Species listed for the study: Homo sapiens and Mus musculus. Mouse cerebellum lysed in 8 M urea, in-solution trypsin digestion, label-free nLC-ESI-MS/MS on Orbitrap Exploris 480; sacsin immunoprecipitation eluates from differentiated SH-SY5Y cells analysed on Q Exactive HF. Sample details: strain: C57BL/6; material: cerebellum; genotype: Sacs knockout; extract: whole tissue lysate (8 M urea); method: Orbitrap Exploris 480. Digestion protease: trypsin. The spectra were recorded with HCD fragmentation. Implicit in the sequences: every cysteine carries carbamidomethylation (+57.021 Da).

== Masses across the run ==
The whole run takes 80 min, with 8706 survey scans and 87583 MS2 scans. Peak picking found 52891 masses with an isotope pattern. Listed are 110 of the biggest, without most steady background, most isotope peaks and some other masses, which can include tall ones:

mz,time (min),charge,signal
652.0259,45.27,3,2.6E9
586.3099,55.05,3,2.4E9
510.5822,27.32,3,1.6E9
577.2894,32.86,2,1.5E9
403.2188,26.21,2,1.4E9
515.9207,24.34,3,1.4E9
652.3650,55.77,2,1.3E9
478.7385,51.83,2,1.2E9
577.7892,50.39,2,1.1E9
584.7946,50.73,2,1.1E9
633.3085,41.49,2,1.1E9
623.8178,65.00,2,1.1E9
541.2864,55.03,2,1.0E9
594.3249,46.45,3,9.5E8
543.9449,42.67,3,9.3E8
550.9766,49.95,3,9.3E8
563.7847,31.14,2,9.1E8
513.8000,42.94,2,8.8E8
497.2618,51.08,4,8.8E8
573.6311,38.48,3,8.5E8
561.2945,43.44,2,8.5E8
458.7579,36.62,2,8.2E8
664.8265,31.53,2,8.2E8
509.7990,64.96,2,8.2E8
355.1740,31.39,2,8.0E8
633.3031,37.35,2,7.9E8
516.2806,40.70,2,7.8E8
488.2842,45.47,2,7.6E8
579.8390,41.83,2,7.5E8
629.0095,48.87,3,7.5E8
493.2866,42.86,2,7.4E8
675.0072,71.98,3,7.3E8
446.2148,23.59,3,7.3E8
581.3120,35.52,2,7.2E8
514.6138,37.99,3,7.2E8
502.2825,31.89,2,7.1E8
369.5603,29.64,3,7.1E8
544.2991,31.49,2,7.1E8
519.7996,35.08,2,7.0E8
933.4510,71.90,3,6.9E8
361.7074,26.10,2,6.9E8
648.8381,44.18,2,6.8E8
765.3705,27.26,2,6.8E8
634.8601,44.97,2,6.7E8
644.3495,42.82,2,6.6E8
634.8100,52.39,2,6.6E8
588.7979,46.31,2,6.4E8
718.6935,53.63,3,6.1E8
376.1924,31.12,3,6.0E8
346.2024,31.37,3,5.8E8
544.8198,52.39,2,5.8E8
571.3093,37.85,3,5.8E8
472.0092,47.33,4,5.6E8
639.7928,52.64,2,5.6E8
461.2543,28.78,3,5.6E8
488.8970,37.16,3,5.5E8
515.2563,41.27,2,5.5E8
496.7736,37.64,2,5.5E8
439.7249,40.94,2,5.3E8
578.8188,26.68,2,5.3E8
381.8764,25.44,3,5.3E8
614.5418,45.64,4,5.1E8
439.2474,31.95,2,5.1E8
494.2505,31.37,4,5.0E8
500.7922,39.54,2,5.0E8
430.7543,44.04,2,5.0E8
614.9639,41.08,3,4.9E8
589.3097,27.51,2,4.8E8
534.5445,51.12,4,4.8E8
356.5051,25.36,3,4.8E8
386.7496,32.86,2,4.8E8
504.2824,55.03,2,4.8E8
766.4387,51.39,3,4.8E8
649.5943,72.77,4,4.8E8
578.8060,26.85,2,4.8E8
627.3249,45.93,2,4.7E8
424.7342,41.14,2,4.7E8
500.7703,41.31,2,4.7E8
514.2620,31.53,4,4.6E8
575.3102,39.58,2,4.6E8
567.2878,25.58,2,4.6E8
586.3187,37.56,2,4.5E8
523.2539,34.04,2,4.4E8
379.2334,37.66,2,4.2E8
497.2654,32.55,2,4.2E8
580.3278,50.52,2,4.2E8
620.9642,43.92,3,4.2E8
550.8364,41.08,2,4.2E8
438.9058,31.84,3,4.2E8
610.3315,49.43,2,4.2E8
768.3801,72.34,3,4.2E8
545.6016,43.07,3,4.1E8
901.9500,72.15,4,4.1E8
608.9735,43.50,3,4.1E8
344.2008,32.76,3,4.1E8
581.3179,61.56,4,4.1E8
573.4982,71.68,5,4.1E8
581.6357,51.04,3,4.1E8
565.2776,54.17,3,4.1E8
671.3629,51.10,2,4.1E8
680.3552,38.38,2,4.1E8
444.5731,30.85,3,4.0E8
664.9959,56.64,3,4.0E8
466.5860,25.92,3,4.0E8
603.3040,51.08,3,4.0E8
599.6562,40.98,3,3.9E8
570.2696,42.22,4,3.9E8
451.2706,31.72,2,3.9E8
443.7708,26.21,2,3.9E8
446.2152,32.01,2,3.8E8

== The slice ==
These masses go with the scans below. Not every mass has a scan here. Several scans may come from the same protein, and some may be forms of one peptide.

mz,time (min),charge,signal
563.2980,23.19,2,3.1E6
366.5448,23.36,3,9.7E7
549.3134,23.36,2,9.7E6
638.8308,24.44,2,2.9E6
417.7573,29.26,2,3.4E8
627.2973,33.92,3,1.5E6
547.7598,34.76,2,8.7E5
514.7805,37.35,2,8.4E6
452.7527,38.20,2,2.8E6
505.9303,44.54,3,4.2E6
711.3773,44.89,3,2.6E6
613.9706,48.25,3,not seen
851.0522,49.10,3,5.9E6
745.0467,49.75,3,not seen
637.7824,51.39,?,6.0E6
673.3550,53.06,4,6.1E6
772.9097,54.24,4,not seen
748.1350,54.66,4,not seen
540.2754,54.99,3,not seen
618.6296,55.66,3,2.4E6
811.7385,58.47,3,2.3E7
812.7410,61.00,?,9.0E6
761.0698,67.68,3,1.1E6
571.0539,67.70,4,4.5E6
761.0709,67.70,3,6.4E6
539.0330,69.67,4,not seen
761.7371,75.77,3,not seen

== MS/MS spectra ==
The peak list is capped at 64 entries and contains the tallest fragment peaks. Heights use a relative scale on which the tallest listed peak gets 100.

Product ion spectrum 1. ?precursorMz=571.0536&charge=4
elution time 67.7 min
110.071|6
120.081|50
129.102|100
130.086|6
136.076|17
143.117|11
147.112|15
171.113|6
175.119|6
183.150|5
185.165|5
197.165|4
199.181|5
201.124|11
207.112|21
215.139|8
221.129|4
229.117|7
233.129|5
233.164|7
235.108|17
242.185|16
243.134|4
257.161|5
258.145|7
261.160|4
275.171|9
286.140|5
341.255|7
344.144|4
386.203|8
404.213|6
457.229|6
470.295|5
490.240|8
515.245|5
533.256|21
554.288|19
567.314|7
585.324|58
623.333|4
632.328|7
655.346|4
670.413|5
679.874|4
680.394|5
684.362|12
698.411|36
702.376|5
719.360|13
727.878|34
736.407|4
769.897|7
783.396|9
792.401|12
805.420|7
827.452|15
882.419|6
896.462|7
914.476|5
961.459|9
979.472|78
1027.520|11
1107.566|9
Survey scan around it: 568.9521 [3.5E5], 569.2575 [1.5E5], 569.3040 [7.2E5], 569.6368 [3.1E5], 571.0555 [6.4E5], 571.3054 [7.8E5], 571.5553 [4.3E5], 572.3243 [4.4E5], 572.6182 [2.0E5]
Match: KLVEDLESFLKPYSVEEQK
Reliability: 99%
Other candidates: none in contention
From: Sodium/potassium-transporting ATPase subunit beta-3 (Atp1b3, P97370)
Fragment ions: y1-H2O+ at 129.102; y8+ at 979.472; b5+ at 585.324; immonium F at 120.081; b6+ at 698.411; y12++ at 727.878; y4+ at 533.256; int(SF-CO) at 207.112; y9++ at 554.288; immonium Y at 136.076; int(SF) at 235.108; b2+ at 242.185; b7+ at 827.452; y1+ at 147.112; y6+ at 719.360; y13++ at 792.401; y11++ at 684.362; int(VE-CO) at 201.124; y9+ at 1107.566; y2+ at 275.171; y8-H2O+ at 961.459; y13-H2O++ at 783.396; int(LE-CO) at 215.139; y8++ at 490.240; y3-H2O+ at 386.203; b3+ at 341.255; b5-H2O+ at 567.314; y5+ at 632.328; y2-NH3+ at 258.145; b8-H2O+ at 896.462; int(FL-CO) at 233.164; int(VE) at 229.117; y1-NH3+ at 130.086; int(LVED) at 457.229; y3+ at 404.213; y7+ at 882.419; b8+ at 914.476; y4-H2O+ at 515.245; b4+ at 470.295; b6-H2O+ at 680.394; a6+ at 670.413; y2-H2O+ at 257.161; int(LE) at 243.134; int(FL) at 261.160; int(VED) at 344.144

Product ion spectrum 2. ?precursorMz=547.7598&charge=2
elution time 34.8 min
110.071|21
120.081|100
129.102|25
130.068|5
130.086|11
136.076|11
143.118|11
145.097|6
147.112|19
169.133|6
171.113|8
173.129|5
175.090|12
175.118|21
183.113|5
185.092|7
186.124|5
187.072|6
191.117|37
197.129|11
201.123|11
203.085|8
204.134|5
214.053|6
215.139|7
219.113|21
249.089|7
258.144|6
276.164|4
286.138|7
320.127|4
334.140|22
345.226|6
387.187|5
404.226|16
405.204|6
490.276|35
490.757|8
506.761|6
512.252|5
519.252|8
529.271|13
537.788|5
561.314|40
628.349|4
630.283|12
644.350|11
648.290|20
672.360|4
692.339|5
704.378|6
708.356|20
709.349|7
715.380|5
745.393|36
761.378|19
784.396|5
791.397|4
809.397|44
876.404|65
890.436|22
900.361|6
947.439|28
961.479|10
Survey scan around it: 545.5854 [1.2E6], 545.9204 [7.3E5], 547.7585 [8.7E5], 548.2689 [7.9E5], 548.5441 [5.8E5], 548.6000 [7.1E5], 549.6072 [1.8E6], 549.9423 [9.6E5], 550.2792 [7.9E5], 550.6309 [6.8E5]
Match: FADLT[+27.9949]DAASR
Reliability: 90%
Other candidates: none in contention
From: Glial fibrillary acidic protein (Gfap, P03995)
Fragment ions: immonium F at 120.081; y8+ at 876.404; a2+ at 191.117; y9+ at 947.439; b3+ at 334.140; y1+ at 175.118; b2+ at 219.113; y6+ at 648.290; y7+ at 761.378; y4+ at 404.226; y6-H2O+ at 630.283; y5+ at 519.252

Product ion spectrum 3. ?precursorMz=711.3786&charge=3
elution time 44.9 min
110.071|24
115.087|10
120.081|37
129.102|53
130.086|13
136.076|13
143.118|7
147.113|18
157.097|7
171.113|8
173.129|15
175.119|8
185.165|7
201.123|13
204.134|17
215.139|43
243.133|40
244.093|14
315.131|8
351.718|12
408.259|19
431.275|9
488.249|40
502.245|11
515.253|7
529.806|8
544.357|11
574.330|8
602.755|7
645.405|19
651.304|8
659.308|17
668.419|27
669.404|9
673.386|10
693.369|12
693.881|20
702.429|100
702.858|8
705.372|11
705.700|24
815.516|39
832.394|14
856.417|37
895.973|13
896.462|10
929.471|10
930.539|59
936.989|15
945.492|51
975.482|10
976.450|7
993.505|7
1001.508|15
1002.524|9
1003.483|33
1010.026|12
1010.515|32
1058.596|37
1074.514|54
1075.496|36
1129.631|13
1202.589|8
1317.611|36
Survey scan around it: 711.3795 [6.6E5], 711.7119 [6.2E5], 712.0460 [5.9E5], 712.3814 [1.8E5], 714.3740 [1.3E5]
Match: LEVERDNFAQDLGTLRQK
Reliability: 90%
Other candidates: none in contention
From: Glial fibrillary acidic protein (Gfap, P03995)
Fragment ions: y6+ at 702.429; y8+ at 930.539; b9+ at 1074.514; y1-H2O+ at 129.102; y16++ at 945.492; a2+ at 215.139; b2+ at 243.133; y7+ at 815.516; immonium F at 120.081; b7+ at 856.417; y9+ at 1058.596; b11+ at 1317.611; b8+ at 1003.483; precursor-NH3+++ at 705.700; y7++ at 408.259; y5+ at 645.405; y1+ at 147.113; b11++ at 659.308; y16-NH3++ at 936.989; y17-NH3++ at 1001.508; int(QD) at 244.093; y10+ at 1129.631; y15++ at 895.973; y1-NH3+ at 130.086; y6++ at 351.718; y17++ at 1010.026; b8++ at 502.245; precursor-H2O+++ at 705.372; y4+ at 544.357; b16++ at 929.471; y3+ at 431.275; b10+ at 1202.589; int(AQD) at 315.131; y9++ at 529.806; int(LG) at 171.113; int(LG-CO) at 143.118; b17++ at 993.505

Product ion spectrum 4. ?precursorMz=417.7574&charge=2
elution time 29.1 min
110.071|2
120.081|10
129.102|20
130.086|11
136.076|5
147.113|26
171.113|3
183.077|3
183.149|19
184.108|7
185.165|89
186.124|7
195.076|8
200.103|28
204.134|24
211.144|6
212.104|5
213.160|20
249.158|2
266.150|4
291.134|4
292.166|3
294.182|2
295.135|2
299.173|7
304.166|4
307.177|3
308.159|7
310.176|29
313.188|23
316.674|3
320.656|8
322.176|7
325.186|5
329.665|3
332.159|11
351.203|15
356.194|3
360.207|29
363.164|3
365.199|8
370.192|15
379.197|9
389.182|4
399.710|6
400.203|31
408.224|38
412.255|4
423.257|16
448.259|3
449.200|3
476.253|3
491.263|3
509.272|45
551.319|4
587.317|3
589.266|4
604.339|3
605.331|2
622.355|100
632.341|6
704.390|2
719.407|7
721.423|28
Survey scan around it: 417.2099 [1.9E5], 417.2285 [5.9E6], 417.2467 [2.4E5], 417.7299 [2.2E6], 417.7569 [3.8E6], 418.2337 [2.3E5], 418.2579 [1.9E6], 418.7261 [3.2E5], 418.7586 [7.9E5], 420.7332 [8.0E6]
Match: LVAQLYK
Reliability: 99%
Other candidates: none in contention
From: Citrate synthase, mitochondrial (Cs, Q9CZU6)
Fragment ions: y5+ at 622.355; a2+ at 185.165; y2+ at 310.176; y6+ at 721.423; int(AQ) at 200.103; y1+ at 147.113; int(AQL) at 313.188; y1-H2O+ at 129.102; b2+ at 213.160; y3+ at 423.257; y1-NH3+ at 130.086; int(VAQ) at 299.173; immonium Y at 136.076; y4+ at 551.319; b4+ at 412.255; int(AQLY) at 476.253; y2-H2O+ at 292.166; int(VA) at 171.113; y5-NH3+ at 605.331; y6-NH3+ at 704.390

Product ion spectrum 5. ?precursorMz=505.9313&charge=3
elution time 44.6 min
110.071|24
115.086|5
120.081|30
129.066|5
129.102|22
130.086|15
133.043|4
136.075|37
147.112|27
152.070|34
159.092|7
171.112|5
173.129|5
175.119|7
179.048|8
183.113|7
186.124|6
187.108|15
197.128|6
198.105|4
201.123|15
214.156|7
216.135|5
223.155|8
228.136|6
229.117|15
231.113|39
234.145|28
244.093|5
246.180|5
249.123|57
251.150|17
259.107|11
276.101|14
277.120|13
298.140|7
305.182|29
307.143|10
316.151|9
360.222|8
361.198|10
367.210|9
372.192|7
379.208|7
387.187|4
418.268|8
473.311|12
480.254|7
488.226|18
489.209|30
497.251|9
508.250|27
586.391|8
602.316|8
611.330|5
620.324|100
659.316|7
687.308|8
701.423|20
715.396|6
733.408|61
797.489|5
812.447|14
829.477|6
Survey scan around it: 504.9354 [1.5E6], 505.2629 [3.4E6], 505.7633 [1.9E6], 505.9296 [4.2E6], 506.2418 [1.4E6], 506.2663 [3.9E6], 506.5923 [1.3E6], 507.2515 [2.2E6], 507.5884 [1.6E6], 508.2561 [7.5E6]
Match: no confident match

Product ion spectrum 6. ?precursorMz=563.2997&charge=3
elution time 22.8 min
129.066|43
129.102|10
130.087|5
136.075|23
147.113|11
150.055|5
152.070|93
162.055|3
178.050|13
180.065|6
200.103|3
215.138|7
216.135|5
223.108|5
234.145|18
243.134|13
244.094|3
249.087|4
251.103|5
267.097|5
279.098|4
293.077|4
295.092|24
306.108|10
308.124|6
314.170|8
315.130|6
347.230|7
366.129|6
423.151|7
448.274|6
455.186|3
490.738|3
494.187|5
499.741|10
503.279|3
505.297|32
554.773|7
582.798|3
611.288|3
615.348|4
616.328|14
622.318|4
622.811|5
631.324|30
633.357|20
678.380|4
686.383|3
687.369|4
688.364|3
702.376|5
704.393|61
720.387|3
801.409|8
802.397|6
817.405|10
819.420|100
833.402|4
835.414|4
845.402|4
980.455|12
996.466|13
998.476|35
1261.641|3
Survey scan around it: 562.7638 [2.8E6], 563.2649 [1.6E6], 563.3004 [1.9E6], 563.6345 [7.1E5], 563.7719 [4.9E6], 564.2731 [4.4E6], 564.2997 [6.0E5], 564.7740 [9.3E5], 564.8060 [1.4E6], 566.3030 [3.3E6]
Match: LEAIPNSGLDHTHRK
Reliability: 90%
Other candidates: none in contention
From: Choline transporter-like protein 1 (Slc44a1, Q6X893)
Fragment ions: y11++ at 631.324; b2+ at 243.134; y1+ at 147.113; y1-H2O+ at 129.102; b3+ at 314.170; a2+ at 215.138; y11-NH3++ at 622.811; y1-NH3+ at 130.087; y5+ at 678.380; y11-H2O++ at 622.318; y11+ at 1261.641; y10++ at 582.798

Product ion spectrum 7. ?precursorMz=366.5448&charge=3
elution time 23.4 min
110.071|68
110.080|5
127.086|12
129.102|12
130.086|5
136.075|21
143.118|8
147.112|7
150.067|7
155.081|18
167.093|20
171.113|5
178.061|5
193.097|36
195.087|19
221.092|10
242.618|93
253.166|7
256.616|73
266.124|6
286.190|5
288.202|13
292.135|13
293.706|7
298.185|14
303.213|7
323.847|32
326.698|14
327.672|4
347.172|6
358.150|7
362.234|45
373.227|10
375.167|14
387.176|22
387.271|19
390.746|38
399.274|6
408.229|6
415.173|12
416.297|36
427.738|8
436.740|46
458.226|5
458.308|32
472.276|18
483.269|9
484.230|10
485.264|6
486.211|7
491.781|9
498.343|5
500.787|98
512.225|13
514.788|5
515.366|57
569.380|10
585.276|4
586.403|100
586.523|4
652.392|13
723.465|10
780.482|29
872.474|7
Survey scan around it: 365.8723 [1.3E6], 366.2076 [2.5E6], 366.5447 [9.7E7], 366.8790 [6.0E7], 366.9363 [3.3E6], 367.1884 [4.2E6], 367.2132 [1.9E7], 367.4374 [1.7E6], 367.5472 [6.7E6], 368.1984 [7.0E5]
Match: PGYGHAVLRK
Reliability: 99%
Other candidates: none in contention
From: Citrate synthase, mitochondrial (Cs, Q9CZU6)
Fragment ions: y5+ at 586.403; y9++ at 500.787; b5++ at 256.616; immonium H at 110.071; y4+ at 515.366; y6++ at 362.234; y7++ at 390.746; int(GY-CO) at 193.097; y3+ at 416.297; y7+ at 780.482; immonium Y at 136.075; int(GH-CO) at 167.093; int(GH) at 195.087; b2+ at 155.081; y8++ at 472.276; b4+ at 375.167; b6++ at 292.135; b5+ at 512.225; int(GYGH) at 415.173; y1-H2O+ at 129.102; a2+ at 127.086; a5+ at 484.230; y6+ at 723.465; y5-NH3+ at 569.380; int(GY) at 221.092; int(AV-CO) at 143.118; int(YGH) at 358.150; y5++ at 293.706; y1+ at 147.112; y2+ at 303.213; y3-NH3+ at 399.274; a4+ at 347.172; int(GHA) at 266.124; y4-NH3+ at 498.343; y2-NH3+ at 286.190; y1-NH3+ at 130.086; int(AV) at 171.113

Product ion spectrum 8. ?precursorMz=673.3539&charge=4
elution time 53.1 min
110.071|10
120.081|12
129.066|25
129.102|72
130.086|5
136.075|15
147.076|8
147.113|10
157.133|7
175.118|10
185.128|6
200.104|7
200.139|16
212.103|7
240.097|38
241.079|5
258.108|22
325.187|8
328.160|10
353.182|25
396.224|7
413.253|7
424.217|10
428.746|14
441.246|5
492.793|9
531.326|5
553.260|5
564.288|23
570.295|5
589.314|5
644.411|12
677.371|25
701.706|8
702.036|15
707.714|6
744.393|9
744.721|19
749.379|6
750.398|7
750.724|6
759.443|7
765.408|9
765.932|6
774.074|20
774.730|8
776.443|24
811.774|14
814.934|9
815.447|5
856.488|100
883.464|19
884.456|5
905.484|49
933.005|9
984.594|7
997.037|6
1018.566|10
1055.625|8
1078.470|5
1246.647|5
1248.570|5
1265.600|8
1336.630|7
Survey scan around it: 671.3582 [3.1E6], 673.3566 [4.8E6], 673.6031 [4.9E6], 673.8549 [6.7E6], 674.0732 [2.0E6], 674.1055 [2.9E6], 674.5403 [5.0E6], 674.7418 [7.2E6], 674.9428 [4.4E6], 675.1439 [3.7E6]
Match: EQLAQQQVHVEMDVAKPDLTAALR
Reliability: 99%
Other candidates: none in contention
From: Glial fibrillary acidic protein (Gfap, P03995)
Fragment ions: y8+ at 856.488; b2-H2O+ at 240.097; b3-H2O+ at 353.182; b2+ at 258.108; y21+++ at 774.074; y16++ at 883.464; int(AK) at 200.139; y8++ at 428.746; y22+++ at 811.774; y6+ at 644.411; b4-H2O+ at 424.217; y1+ at 175.118; immonium H at 110.071; int(AQQ) at 328.160; y14++ at 765.408; y17++ at 933.005; y9++ at 492.793; y15++ at 814.934; y10+ at 1055.625; int(LA-CO) at 157.133; y20+++ at 750.398; int(AQ) at 200.104; y9+ at 984.594; y4-NH3+ at 413.253; y7+ at 759.443; int(LA) at 185.128; y18++ at 997.037; y19+++ at 707.714; y5+ at 531.326; int(QLAQ) at 441.246; b5+ at 570.295; b5-NH3+ at 553.260; y16+++ at 589.314; b2-NH3+ at 241.079

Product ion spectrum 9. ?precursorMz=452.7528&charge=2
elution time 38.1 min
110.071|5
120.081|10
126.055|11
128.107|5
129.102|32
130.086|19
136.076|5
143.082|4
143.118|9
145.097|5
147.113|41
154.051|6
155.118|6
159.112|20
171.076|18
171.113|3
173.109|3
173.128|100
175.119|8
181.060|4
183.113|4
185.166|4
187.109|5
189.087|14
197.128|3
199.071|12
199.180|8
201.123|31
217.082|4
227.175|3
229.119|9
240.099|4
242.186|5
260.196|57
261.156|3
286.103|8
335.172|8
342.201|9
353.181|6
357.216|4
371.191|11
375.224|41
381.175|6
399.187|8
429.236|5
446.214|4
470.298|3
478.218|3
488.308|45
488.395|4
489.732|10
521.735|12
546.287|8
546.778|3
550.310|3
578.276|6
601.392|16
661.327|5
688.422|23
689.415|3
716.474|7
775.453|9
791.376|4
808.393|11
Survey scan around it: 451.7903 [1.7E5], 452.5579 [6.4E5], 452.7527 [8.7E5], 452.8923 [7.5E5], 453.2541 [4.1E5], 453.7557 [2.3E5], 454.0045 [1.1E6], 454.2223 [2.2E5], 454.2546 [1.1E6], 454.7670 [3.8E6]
Match: ESSLIDLK
Reliability: 99%
Other candidates: none in contention
From: ERC protein 2 (Erc2, Q6PH08)
Fragment ions: y2+ at 260.196; y4+ at 488.308; y1+ at 147.113; y3+ at 375.224; y1-H2O+ at 129.102; y6+ at 688.422; y1-NH3+ at 130.086; y5+ at 601.392; a2+ at 189.087; b2-H2O+ at 199.071; y7+ at 775.453; int(LID) at 342.201; b3-H2O+ at 286.103; b4-H2O+ at 399.187; y2-H2O+ at 242.186; int(SLID) at 429.236; b2+ at 217.082; y3-H2O+ at 357.216; y4-H2O+ at 470.298

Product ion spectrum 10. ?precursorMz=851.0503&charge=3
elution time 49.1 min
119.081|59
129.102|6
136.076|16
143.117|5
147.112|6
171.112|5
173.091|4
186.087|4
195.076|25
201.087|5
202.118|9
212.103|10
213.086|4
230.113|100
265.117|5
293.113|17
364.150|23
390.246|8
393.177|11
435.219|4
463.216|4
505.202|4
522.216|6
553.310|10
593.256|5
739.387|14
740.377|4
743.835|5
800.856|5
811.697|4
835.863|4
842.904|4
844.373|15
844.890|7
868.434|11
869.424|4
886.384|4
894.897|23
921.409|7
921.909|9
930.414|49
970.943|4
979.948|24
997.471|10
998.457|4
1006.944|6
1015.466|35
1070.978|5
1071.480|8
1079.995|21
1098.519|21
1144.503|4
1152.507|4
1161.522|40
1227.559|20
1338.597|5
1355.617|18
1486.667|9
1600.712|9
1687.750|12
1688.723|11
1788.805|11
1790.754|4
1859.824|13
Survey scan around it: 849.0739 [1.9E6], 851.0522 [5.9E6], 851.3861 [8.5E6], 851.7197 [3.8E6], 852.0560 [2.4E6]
Match: TQYEAVATSNMQETEEWYRSK
Reliability: 99%
Other candidates: none in contention
From: Glial fibrillary acidic protein (Gfap, P03995)
Fragment ions: b2+ at 230.113; y15++ at 930.414; y19++ at 1161.522; y17++ at 1015.466; y16++ at 979.948; y14++ at 894.897; int(YEA) at 364.150; y8+ at 1098.519; y18++ at 1079.995; y9+ at 1227.559; y10+ at 1355.617; int(YE) at 293.113; immonium Y at 136.076; y13++ at 844.373; y5+ at 739.387; y15+ at 1859.824; y13+ at 1687.750; y6+ at 868.434; b3+ at 393.177; y4+ at 553.310; y7+ at 997.471; b2-H2O+ at 212.103; a2+ at 202.118; y12+ at 1600.712; y15-NH3++ at 921.909; y11+ at 1486.667; y18-NH3++ at 1071.480; y3+ at 390.246; y15-H2O++ at 921.409; y1-H2O+ at 129.102; y1+ at 147.112; b4+ at 522.216; y17-NH3++ at 1006.944; int(AV) at 171.112; int(YE-CO) at 265.117; y12++ at 800.856; y18-H2O++ at 1070.978; y10-NH3+ at 1338.597; y11++ at 743.835; b5+ at 593.256; int(AV-CO) at 143.117; int(EA) at 201.087; y19-H2O++ at 1152.507; y16-H2O++ at 970.943; int(YEAV) at 463.216; y14-NH3++ at 886.384; y13-NH3++ at 835.863; int(AT) at 173.091; b2-NH3+ at 213.086

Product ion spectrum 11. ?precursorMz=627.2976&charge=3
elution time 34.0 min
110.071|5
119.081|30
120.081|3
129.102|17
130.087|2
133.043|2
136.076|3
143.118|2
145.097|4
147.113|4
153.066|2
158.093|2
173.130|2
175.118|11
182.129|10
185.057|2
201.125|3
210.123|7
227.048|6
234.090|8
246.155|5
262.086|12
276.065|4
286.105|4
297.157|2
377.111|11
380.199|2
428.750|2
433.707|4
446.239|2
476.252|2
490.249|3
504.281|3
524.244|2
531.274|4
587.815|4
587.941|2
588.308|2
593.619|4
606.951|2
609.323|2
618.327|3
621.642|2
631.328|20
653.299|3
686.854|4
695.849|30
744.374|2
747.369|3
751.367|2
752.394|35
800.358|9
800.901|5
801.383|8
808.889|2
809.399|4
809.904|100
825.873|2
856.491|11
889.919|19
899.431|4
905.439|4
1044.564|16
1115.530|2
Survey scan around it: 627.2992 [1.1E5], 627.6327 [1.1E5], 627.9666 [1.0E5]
Match: TCDLESLRGTNESLER
Reliability: 99%
Other candidates: none in contention
From: Glial fibrillary acidic protein (Gfap, P03995)
Fragment ions: y14++ at 809.904; y13++ at 752.394; y12++ at 695.849; y11++ at 631.328; y15++ at 889.919; b2+ at 262.086; y1+ at 175.118; b3+ at 377.111; y14-NH3++ at 801.383; a2+ at 234.090; y14-H2O++ at 800.901; y12-H2O++ at 686.854; y15+++ at 593.619; y8+ at 905.439; y10++ at 587.815; y9++ at 531.274; int(CD) at 276.065; int(SL) at 201.125; y4+ at 504.281; y6+ at 747.369; immonium C(cam) at 133.043; b10-H2O+ at 1115.530; int(SL-CO) at 173.130; y1-NH3+ at 158.093

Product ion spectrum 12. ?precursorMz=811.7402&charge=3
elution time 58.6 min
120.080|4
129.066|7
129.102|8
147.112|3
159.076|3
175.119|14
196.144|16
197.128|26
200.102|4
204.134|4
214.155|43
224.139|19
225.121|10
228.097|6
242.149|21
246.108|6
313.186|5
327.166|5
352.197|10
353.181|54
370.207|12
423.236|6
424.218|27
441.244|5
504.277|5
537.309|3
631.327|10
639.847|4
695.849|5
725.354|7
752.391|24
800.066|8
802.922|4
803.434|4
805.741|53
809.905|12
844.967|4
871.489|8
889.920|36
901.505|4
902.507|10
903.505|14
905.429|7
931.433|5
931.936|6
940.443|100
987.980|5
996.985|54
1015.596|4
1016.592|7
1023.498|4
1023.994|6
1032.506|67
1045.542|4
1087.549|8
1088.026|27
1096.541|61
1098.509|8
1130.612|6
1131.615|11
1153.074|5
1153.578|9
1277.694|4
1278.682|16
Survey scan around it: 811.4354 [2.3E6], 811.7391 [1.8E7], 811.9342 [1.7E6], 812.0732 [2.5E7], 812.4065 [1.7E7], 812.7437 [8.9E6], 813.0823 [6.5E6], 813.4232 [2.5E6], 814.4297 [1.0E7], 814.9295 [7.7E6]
Compared with scan 11, the neutral mass is about 553.33 Da heavier. The peaks in common include that scan's y1+, y4+, y8+, y11++, y12++, y13++, y14++ and y15++.
Match: QLQALTCDLESLRGTNESLER
Reliability: 99%
Other candidates: none in contention
From: Glial fibrillary acidic protein (Gfap, P03995)
Fragment ions: y16++ at 940.443; y18++ at 1032.506; y19++ at 1096.541; b3-NH3+ at 353.181; y17++ at 996.985; precursor-H2O+++ at 805.741; a2+ at 214.155; y15++ at 889.920; b4-NH3+ at 424.218; y19-NH3++ at 1088.026; y13++ at 752.391; b2+ at 242.149; b2-H2O+ at 224.139; y1+ at 175.119; y14++ at 809.905; b3+ at 370.207; b2-NH3+ at 225.121; y11++ at 631.327; b3-H2O+ at 352.197; y20++ isotope at 1153.578; y8+ at 905.429; y16-NH3++ at 931.936; b4-H2O+ at 423.236; y18-NH3++ at 1023.994; int(LQA) at 313.186; y20++ at 1153.074; b4+ at 441.244; y12++ at 695.849; y16-H2O++ at 931.433; y17-H2O++ at 987.980; y4+ at 504.277; int(QA) at 200.102; y18-H2O++ at 1023.498; int(GT) at 159.076

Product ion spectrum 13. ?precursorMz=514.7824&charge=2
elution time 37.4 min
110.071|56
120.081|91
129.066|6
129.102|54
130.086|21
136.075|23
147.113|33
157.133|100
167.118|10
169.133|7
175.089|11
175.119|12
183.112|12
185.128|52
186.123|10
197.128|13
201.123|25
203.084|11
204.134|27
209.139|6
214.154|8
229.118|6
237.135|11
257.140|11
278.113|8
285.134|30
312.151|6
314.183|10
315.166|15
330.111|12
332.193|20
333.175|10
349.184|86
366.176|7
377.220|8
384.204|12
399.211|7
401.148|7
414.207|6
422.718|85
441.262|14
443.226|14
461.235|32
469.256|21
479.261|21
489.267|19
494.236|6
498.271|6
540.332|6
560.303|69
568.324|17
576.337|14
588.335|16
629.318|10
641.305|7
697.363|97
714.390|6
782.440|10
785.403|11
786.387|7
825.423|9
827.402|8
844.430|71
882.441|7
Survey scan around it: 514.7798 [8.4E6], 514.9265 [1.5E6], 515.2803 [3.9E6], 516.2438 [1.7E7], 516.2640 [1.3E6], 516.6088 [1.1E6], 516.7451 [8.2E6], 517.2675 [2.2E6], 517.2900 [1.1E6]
Match: ALFHVEQGK
Reliability: 90%
Other candidates: none in contention
From: Isoaspartyl peptidase/L-asparaginase (Asrgl1, Q8C0M9)
Fragment ions: a2+ at 157.133; b6+ at 697.363; immonium F at 120.081; b6++ at 349.184; y7++ at 422.718; y7+ at 844.430; y5+ at 560.303; immonium H at 110.071; y1-H2O+ at 129.102; b2+ at 185.128; y1+ at 147.113; y4+ at 461.235; int(FH) at 285.134; y2+ at 204.134; int(VE-CO) at 201.123; b4+ at 469.256; y1-NH3+ at 130.086; y8++ at 479.261; b3+ at 332.193; b5+ at 568.324; y3-NH3+ at 315.166; a4+ at 441.262; y4-H2O+ at 443.226; int(FHV) at 384.204; int(FH-CO) at 257.140; int(HV) at 237.135; y2-H2O+ at 186.123; b3-H2O+ at 314.183; b2-H2O+ at 167.118; b7+ at 825.423; y7-NH3+ at 827.402; b8+ at 882.441; int(HVE) at 366.176; int(HVEQ) at 494.236; a5+ at 540.332; int(VE) at 229.118; int(HV-CO) at 209.139; y7-NH3++ at 414.207

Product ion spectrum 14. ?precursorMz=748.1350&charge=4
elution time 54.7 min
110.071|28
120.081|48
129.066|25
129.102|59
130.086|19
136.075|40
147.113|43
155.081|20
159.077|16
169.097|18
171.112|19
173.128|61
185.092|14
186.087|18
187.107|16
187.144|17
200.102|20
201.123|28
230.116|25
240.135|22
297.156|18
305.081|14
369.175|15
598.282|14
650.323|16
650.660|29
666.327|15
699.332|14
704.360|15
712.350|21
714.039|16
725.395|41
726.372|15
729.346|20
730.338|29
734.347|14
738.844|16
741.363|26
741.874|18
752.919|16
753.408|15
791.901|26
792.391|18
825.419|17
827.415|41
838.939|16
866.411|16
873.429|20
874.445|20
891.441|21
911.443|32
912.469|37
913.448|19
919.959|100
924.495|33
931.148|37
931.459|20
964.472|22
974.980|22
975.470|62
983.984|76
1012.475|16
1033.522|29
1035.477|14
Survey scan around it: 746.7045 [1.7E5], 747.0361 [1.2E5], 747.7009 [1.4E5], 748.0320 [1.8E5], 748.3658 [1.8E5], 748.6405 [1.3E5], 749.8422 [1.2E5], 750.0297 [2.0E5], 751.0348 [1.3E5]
Match: AGAPPGLFNVVQGGAATGQFLCHHREVAK
Reliability: 90%
Other candidates: none in contention
From: 4-trimethylaminobutyraldehyde dehydrogenase (Aldh9a1, Q9JLJ2)
Fragment ions: y17++ at 919.959; y18++ at 983.984; y18-NH3++ at 975.470; y1-H2O+ at 129.102; immonium F at 120.081; y1+ at 147.113; y14++ at 827.415; b10+ at 924.495; y17-NH3++ at 911.443; y19++ at 1033.522; immonium H at 110.071; y2-NH3+ at 201.123; y12++ at 741.363; y13++ at 791.901; b2+ at 129.066; y18-H2O++ at 974.980; y16++ at 891.441; b3+ at 200.102; int(PG) at 155.081; int(GL) at 171.112; y1-NH3+ at 130.086; int(QG) at 186.087; b4+ at 297.156; int(AP) at 169.097; b9+ at 825.419; int(TG) at 159.077; y11-NH3++ at 704.360

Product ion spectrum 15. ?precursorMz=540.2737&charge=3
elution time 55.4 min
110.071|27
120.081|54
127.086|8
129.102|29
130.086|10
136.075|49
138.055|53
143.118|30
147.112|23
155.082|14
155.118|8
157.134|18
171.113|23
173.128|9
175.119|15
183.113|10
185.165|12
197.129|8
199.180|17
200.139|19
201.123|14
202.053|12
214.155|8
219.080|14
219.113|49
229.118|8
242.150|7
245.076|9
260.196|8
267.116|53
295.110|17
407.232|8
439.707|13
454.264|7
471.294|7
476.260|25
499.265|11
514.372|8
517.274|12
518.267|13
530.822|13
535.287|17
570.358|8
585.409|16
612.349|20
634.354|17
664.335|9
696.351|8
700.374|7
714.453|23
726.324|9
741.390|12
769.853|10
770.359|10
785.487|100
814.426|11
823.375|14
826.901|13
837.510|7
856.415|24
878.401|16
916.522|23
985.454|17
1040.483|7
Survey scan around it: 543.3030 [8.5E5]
Match: NIRDLEDEVQM[+15.9949]LK
Reliability: 99%
Other candidates: none in contention
From: ERC protein 2 (Erc2, Q6PH08)
Fragment ions: y1-H2O+ at 129.102; b7+ at 856.415; y1+ at 147.112; b5+ at 612.349; a2+ at 200.139; y5+ at 634.354; b8+ at 985.454; y4+ at 535.287; y4-NH3+ at 518.267; b6+ at 741.390; b4+ at 499.265; y7-CH4SO+ at 814.426; y1-NH3+ at 130.086; y5-CH4SO+ at 570.358; y3+ at 407.232; y2+ at 260.196; y11++ at 696.351; y4-CH4SO+ at 471.294

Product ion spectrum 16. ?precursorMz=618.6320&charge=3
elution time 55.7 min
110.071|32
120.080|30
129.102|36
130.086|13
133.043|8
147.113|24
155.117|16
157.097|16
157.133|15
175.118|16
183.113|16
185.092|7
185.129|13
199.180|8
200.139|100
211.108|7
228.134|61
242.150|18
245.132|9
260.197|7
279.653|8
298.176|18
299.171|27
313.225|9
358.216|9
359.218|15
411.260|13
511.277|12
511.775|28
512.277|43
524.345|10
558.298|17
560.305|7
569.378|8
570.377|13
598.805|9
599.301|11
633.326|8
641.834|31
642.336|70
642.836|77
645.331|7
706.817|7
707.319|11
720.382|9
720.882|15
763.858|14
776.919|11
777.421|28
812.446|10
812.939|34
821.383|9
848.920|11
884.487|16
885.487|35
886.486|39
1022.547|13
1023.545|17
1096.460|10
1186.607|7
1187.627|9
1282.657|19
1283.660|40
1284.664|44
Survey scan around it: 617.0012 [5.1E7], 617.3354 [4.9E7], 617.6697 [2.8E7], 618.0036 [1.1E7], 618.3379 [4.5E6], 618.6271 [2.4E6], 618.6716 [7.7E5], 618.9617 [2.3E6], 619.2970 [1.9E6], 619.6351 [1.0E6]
Match: SPLIIFSDCNM[+15.9949]ENAVK
Reliability: 90%
Other candidates: none in contention
From: 4-trimethylaminobutyraldehyde dehydrogenase (Aldh9a1, Q9JLJ2)
Fragment ions: y1-H2O+ at 129.102; immonium F at 120.080; y1+ at 147.113; b3+ at 298.176; a2+ at 157.097; y1-NH3+ at 130.086; b4+ at 411.260; b5+ at 524.345; y7+ at 821.383; immonium C(cam) at 133.043; b2+ at 185.092; y5+ at 560.305

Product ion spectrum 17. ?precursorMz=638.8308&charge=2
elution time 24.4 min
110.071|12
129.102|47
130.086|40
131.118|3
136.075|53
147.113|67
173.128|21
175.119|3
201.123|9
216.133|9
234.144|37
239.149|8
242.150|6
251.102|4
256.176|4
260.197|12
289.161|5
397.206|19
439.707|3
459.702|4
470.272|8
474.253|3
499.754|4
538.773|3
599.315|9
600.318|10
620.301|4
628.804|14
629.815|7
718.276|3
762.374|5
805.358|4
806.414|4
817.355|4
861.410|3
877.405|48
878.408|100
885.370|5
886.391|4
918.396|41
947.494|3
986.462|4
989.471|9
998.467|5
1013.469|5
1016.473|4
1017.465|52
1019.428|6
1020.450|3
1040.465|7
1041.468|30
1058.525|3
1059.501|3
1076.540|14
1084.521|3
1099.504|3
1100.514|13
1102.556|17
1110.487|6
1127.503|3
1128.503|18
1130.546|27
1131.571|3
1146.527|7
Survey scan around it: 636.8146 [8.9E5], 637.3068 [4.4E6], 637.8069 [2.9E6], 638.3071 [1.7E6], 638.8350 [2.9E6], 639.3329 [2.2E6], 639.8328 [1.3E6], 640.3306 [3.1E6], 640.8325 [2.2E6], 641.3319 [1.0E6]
Match: TVEMRDGEVIK
Reliability: 99%
Other candidates: none in contention
From: Glial fibrillary acidic protein (Gfap, P03995)
Fragment ions: y1+ at 147.113; b9+ at 1017.465; y1-H2O+ at 129.102; b8+ at 918.396; y1-NH3+ at 130.086; b10+ at 1130.546; a2+ at 173.128; a10+ at 1102.556; y9+ at 1076.540; y2+ at 260.197; b2+ at 201.123; a9+ at 989.471; b8++ at 459.702; y9++ at 538.773; y8+ at 947.494; y9-H2O+ at 1058.525; y8++ at 474.253

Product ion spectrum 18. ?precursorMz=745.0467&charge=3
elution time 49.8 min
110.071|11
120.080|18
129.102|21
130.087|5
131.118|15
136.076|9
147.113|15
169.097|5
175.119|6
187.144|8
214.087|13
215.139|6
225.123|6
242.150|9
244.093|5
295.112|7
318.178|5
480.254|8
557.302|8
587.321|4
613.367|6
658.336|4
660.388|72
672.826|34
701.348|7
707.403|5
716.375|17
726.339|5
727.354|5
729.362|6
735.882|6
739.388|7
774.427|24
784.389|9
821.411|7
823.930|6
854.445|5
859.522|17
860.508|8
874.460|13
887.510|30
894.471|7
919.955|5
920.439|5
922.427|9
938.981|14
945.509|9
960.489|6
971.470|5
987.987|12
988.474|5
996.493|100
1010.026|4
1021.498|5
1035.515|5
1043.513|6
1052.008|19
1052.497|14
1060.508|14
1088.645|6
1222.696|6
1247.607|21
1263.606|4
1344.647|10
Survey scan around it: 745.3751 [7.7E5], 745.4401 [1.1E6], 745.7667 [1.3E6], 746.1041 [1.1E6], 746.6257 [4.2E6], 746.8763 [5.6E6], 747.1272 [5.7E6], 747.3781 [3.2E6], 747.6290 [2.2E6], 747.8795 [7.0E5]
Match: LQDETNLRLEAENNLAAYR
Reliability: 99%
Other candidates: none in contention
From: Glial fibrillary acidic protein (Gfap, P03995)
Fragment ions: y17++ at 996.493; y18-NH3++ at 1052.008; y16++ at 938.981; y18++ at 1060.508; y15++ at 874.460; y17-NH3++ at 987.987; immonium Y at 136.076; b2+ at 242.150; y4+ at 480.254; y7+ at 821.411; y1+ at 175.119; b2-NH3+ at 225.123; y14++ at 823.930; y9+ at 1021.498

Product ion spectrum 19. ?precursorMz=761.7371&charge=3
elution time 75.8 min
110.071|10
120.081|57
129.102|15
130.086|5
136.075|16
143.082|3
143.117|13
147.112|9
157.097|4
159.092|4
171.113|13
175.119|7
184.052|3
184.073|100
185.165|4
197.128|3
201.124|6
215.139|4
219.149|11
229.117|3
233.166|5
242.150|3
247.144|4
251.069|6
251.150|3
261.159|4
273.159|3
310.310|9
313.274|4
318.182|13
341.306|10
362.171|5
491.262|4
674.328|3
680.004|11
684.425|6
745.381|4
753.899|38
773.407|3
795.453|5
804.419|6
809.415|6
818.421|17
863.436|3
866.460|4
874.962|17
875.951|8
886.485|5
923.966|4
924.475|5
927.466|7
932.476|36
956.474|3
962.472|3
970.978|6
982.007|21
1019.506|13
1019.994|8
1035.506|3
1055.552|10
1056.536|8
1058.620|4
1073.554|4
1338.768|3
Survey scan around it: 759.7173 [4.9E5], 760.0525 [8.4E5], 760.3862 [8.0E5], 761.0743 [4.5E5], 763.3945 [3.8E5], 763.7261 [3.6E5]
Match: none found

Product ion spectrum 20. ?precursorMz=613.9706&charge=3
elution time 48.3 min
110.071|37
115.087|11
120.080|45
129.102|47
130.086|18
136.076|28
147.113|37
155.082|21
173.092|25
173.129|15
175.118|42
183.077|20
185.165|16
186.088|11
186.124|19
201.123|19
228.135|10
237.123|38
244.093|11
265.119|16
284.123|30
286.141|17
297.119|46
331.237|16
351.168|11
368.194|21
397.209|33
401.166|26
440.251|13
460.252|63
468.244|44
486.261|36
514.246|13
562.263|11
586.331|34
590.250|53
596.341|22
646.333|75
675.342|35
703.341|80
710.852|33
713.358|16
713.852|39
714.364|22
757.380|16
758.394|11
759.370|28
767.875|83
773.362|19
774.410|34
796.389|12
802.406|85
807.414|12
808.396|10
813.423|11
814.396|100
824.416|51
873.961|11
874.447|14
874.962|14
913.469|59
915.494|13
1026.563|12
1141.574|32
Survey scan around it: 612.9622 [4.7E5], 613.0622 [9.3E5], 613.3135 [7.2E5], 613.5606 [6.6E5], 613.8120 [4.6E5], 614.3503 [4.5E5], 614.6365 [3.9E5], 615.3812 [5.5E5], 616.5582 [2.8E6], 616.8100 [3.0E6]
Match: EANVDAVDIVGCTALHR
Reliability: 90%
Other candidates: none in contention
From: Serine/threonine-protein phosphatase 6 regulatory ankyrin repeat subunit B (Ankrd44, B2RXR6)
Fragment ions: y7+ at 814.396; y8+ at 913.469; b3-H2O+ at 297.119; y1+ at 175.118; y13++ at 713.852; immonium H at 110.071; y10+ at 1141.574; int(DAVD) at 401.166; a2+ at 173.092; b2-H2O+ at 183.077; int(VDA) at 286.141; y6+ at 757.380; y9+ at 1026.563; y7-H2O+ at 796.389

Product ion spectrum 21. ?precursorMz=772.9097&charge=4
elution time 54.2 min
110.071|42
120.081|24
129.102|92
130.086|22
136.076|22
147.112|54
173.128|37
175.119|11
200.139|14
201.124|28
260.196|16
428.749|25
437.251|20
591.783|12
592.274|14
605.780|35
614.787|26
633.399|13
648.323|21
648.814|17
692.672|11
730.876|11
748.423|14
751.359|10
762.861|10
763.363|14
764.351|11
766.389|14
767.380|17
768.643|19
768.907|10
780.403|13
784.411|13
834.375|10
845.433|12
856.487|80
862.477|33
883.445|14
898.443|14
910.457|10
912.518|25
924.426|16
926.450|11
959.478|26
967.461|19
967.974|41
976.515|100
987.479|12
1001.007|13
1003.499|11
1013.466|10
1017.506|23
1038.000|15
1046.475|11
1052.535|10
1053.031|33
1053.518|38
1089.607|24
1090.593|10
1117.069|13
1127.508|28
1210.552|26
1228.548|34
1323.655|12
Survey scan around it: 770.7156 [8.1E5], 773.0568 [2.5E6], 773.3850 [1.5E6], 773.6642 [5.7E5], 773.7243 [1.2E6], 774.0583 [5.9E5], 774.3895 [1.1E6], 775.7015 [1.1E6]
Compared with scan 8, this peptide measures about 398.22 Da heavier. The peaks in common include scan 8's y1+, y8+ and y8++.
Match: ELREQLAQQQVHVEMDVAKPDLTAALR
Reliability: 90%
Other candidates: none in contention
From: Glial fibrillary acidic protein (Gfap, P03995)
Fragment ions: y8+ at 856.487; immonium H at 110.071; b16++ at 967.974; b18++ at 1053.031; y8++ at 428.749; b17++ at 1017.506; precursor-NH3++++ at 768.643; b13++ at 780.403; b19++ at 1117.069; y1+ at 175.119; b12++ at 730.876; y19-NH3++ at 1052.535; b15++ at 910.457

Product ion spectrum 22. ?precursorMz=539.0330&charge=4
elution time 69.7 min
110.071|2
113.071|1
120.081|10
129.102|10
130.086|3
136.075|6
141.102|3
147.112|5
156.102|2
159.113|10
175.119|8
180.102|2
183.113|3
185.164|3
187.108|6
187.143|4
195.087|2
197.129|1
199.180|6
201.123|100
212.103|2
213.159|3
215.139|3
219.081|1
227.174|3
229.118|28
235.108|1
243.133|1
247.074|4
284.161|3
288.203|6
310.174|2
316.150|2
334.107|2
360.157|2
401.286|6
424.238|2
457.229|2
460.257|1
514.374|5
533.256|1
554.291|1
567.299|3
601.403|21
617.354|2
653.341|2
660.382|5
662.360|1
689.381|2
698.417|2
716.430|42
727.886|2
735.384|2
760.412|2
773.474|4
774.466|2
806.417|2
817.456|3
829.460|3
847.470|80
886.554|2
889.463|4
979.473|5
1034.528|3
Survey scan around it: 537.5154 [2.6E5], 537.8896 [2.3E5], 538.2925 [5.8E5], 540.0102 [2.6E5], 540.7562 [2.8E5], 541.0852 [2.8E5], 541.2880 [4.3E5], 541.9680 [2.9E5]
Against scan 1, this peptide measures about 128.08 Da lighter. Recurring here: that scan's y1+, y4+, y8+, y9++ and y12++. Shifted by that mass: scan 1's b5+ to 457.229 (b4+ here).
Match: LVEDLESFLKPYSVEEQK
Reliability: 90%
Other candidates: none in contention
From: Sodium/potassium-transporting ATPase subunit beta-3 (Atp1b3, P97370)
Fragment ions: y1-H2O+ at 129.102; immonium F at 120.081; immonium Y at 136.075; y8+ at 979.473; y1+ at 147.112; a2+ at 185.164; y1-NH3+ at 130.086; b2+ at 213.159; y12++ at 727.886; b4+ at 457.229; y9++ at 554.291; y4+ at 533.256

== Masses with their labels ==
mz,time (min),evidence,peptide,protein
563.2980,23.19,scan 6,LEAIPNSGLDHTHRK,Slc44a1
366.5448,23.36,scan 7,PGYGHAVLRK,Cs
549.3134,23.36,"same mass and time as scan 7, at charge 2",PGYGHAVLRK,Cs
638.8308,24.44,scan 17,TVEMRDGEVIK,Gfap
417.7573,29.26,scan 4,LVAQLYK,Cs
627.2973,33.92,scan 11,TCDLESLRGTNESLER,Gfap
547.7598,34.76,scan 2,FADLT[+27.9949]DAASR,Gfap
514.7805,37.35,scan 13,ALFHVEQGK,Asrgl1
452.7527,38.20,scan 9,ESSLIDLK,Erc2
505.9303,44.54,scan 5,unknown,-
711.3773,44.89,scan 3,LEVERDNFAQDLGTLRQK,Gfap
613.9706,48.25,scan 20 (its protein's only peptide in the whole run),EANVDAVDIVGCTALHR,Ankrd44 (rests on one peptide)
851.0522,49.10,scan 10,TQYEAVATSNMQETEEWYRSK,Gfap
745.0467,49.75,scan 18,LQDETNLRLEAENNLAAYR,Gfap
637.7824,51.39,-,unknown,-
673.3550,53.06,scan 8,EQLAQQQVHVEMDVAKPDLTAALR,Gfap
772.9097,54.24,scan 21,ELREQLAQQQVHVEMDVAKPDLTAALR,Gfap
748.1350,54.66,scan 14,AGAPPGLFNVVQGGAATGQFLCHHREVAK,Aldh9a1
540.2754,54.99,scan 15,NIRDLEDEVQM[+15.9949]LK,Erc2
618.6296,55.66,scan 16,SPLIIFSDCNM[+15.9949]ENAVK,Aldh9a1
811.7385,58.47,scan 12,QLQALTCDLESLRGTNESLER,Gfap
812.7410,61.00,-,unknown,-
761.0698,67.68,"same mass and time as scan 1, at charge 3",KLVEDLESFLKPYSVEEQK,Atp1b3
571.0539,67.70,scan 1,KLVEDLESFLKPYSVEEQK,Atp1b3
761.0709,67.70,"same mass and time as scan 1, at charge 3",KLVEDLESFLKPYSVEEQK,Atp1b3
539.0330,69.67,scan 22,LVEDLESFLKPYSVEEQK,Atp1b3
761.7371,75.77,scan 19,unknown,-

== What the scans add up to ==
- Scans 1 and 22: 2 peptides of Sodium/potassium-transporting ATPase subunit beta-3 (Atp1b3, P97370). These scans cover residues 105-123 of its 278 residues.
- Scans 2, 3, 8, 10, 11, 12, 17, 18 and 21: 9 peptides of Glial fibrillary acidic protein (Gfap, P03995). These scans cover residues 134-170, 207-233, 237-267, 285-305 and 409-419 of its 430 residues.
- Scans 4 and 7: 2 peptides of Citrate synthase, mitochondrial (Cs, Q9CZU6). These scans cover residues 343-352 and 376-382 of its 464 residues.
- Scans 9 and 15: 2 peptides of ERC protein 2 (Erc2, Q6PH08). These scans cover residues 393-405 and 640-647 of its 957 residues.
- Scans 14 and 16: 2 peptides of 4-trimethylaminobutyraldehyde dehydrogenase (Aldh9a1, Q9JLJ2). These scans cover residues 199-227 and 259-274 of its 494 residues.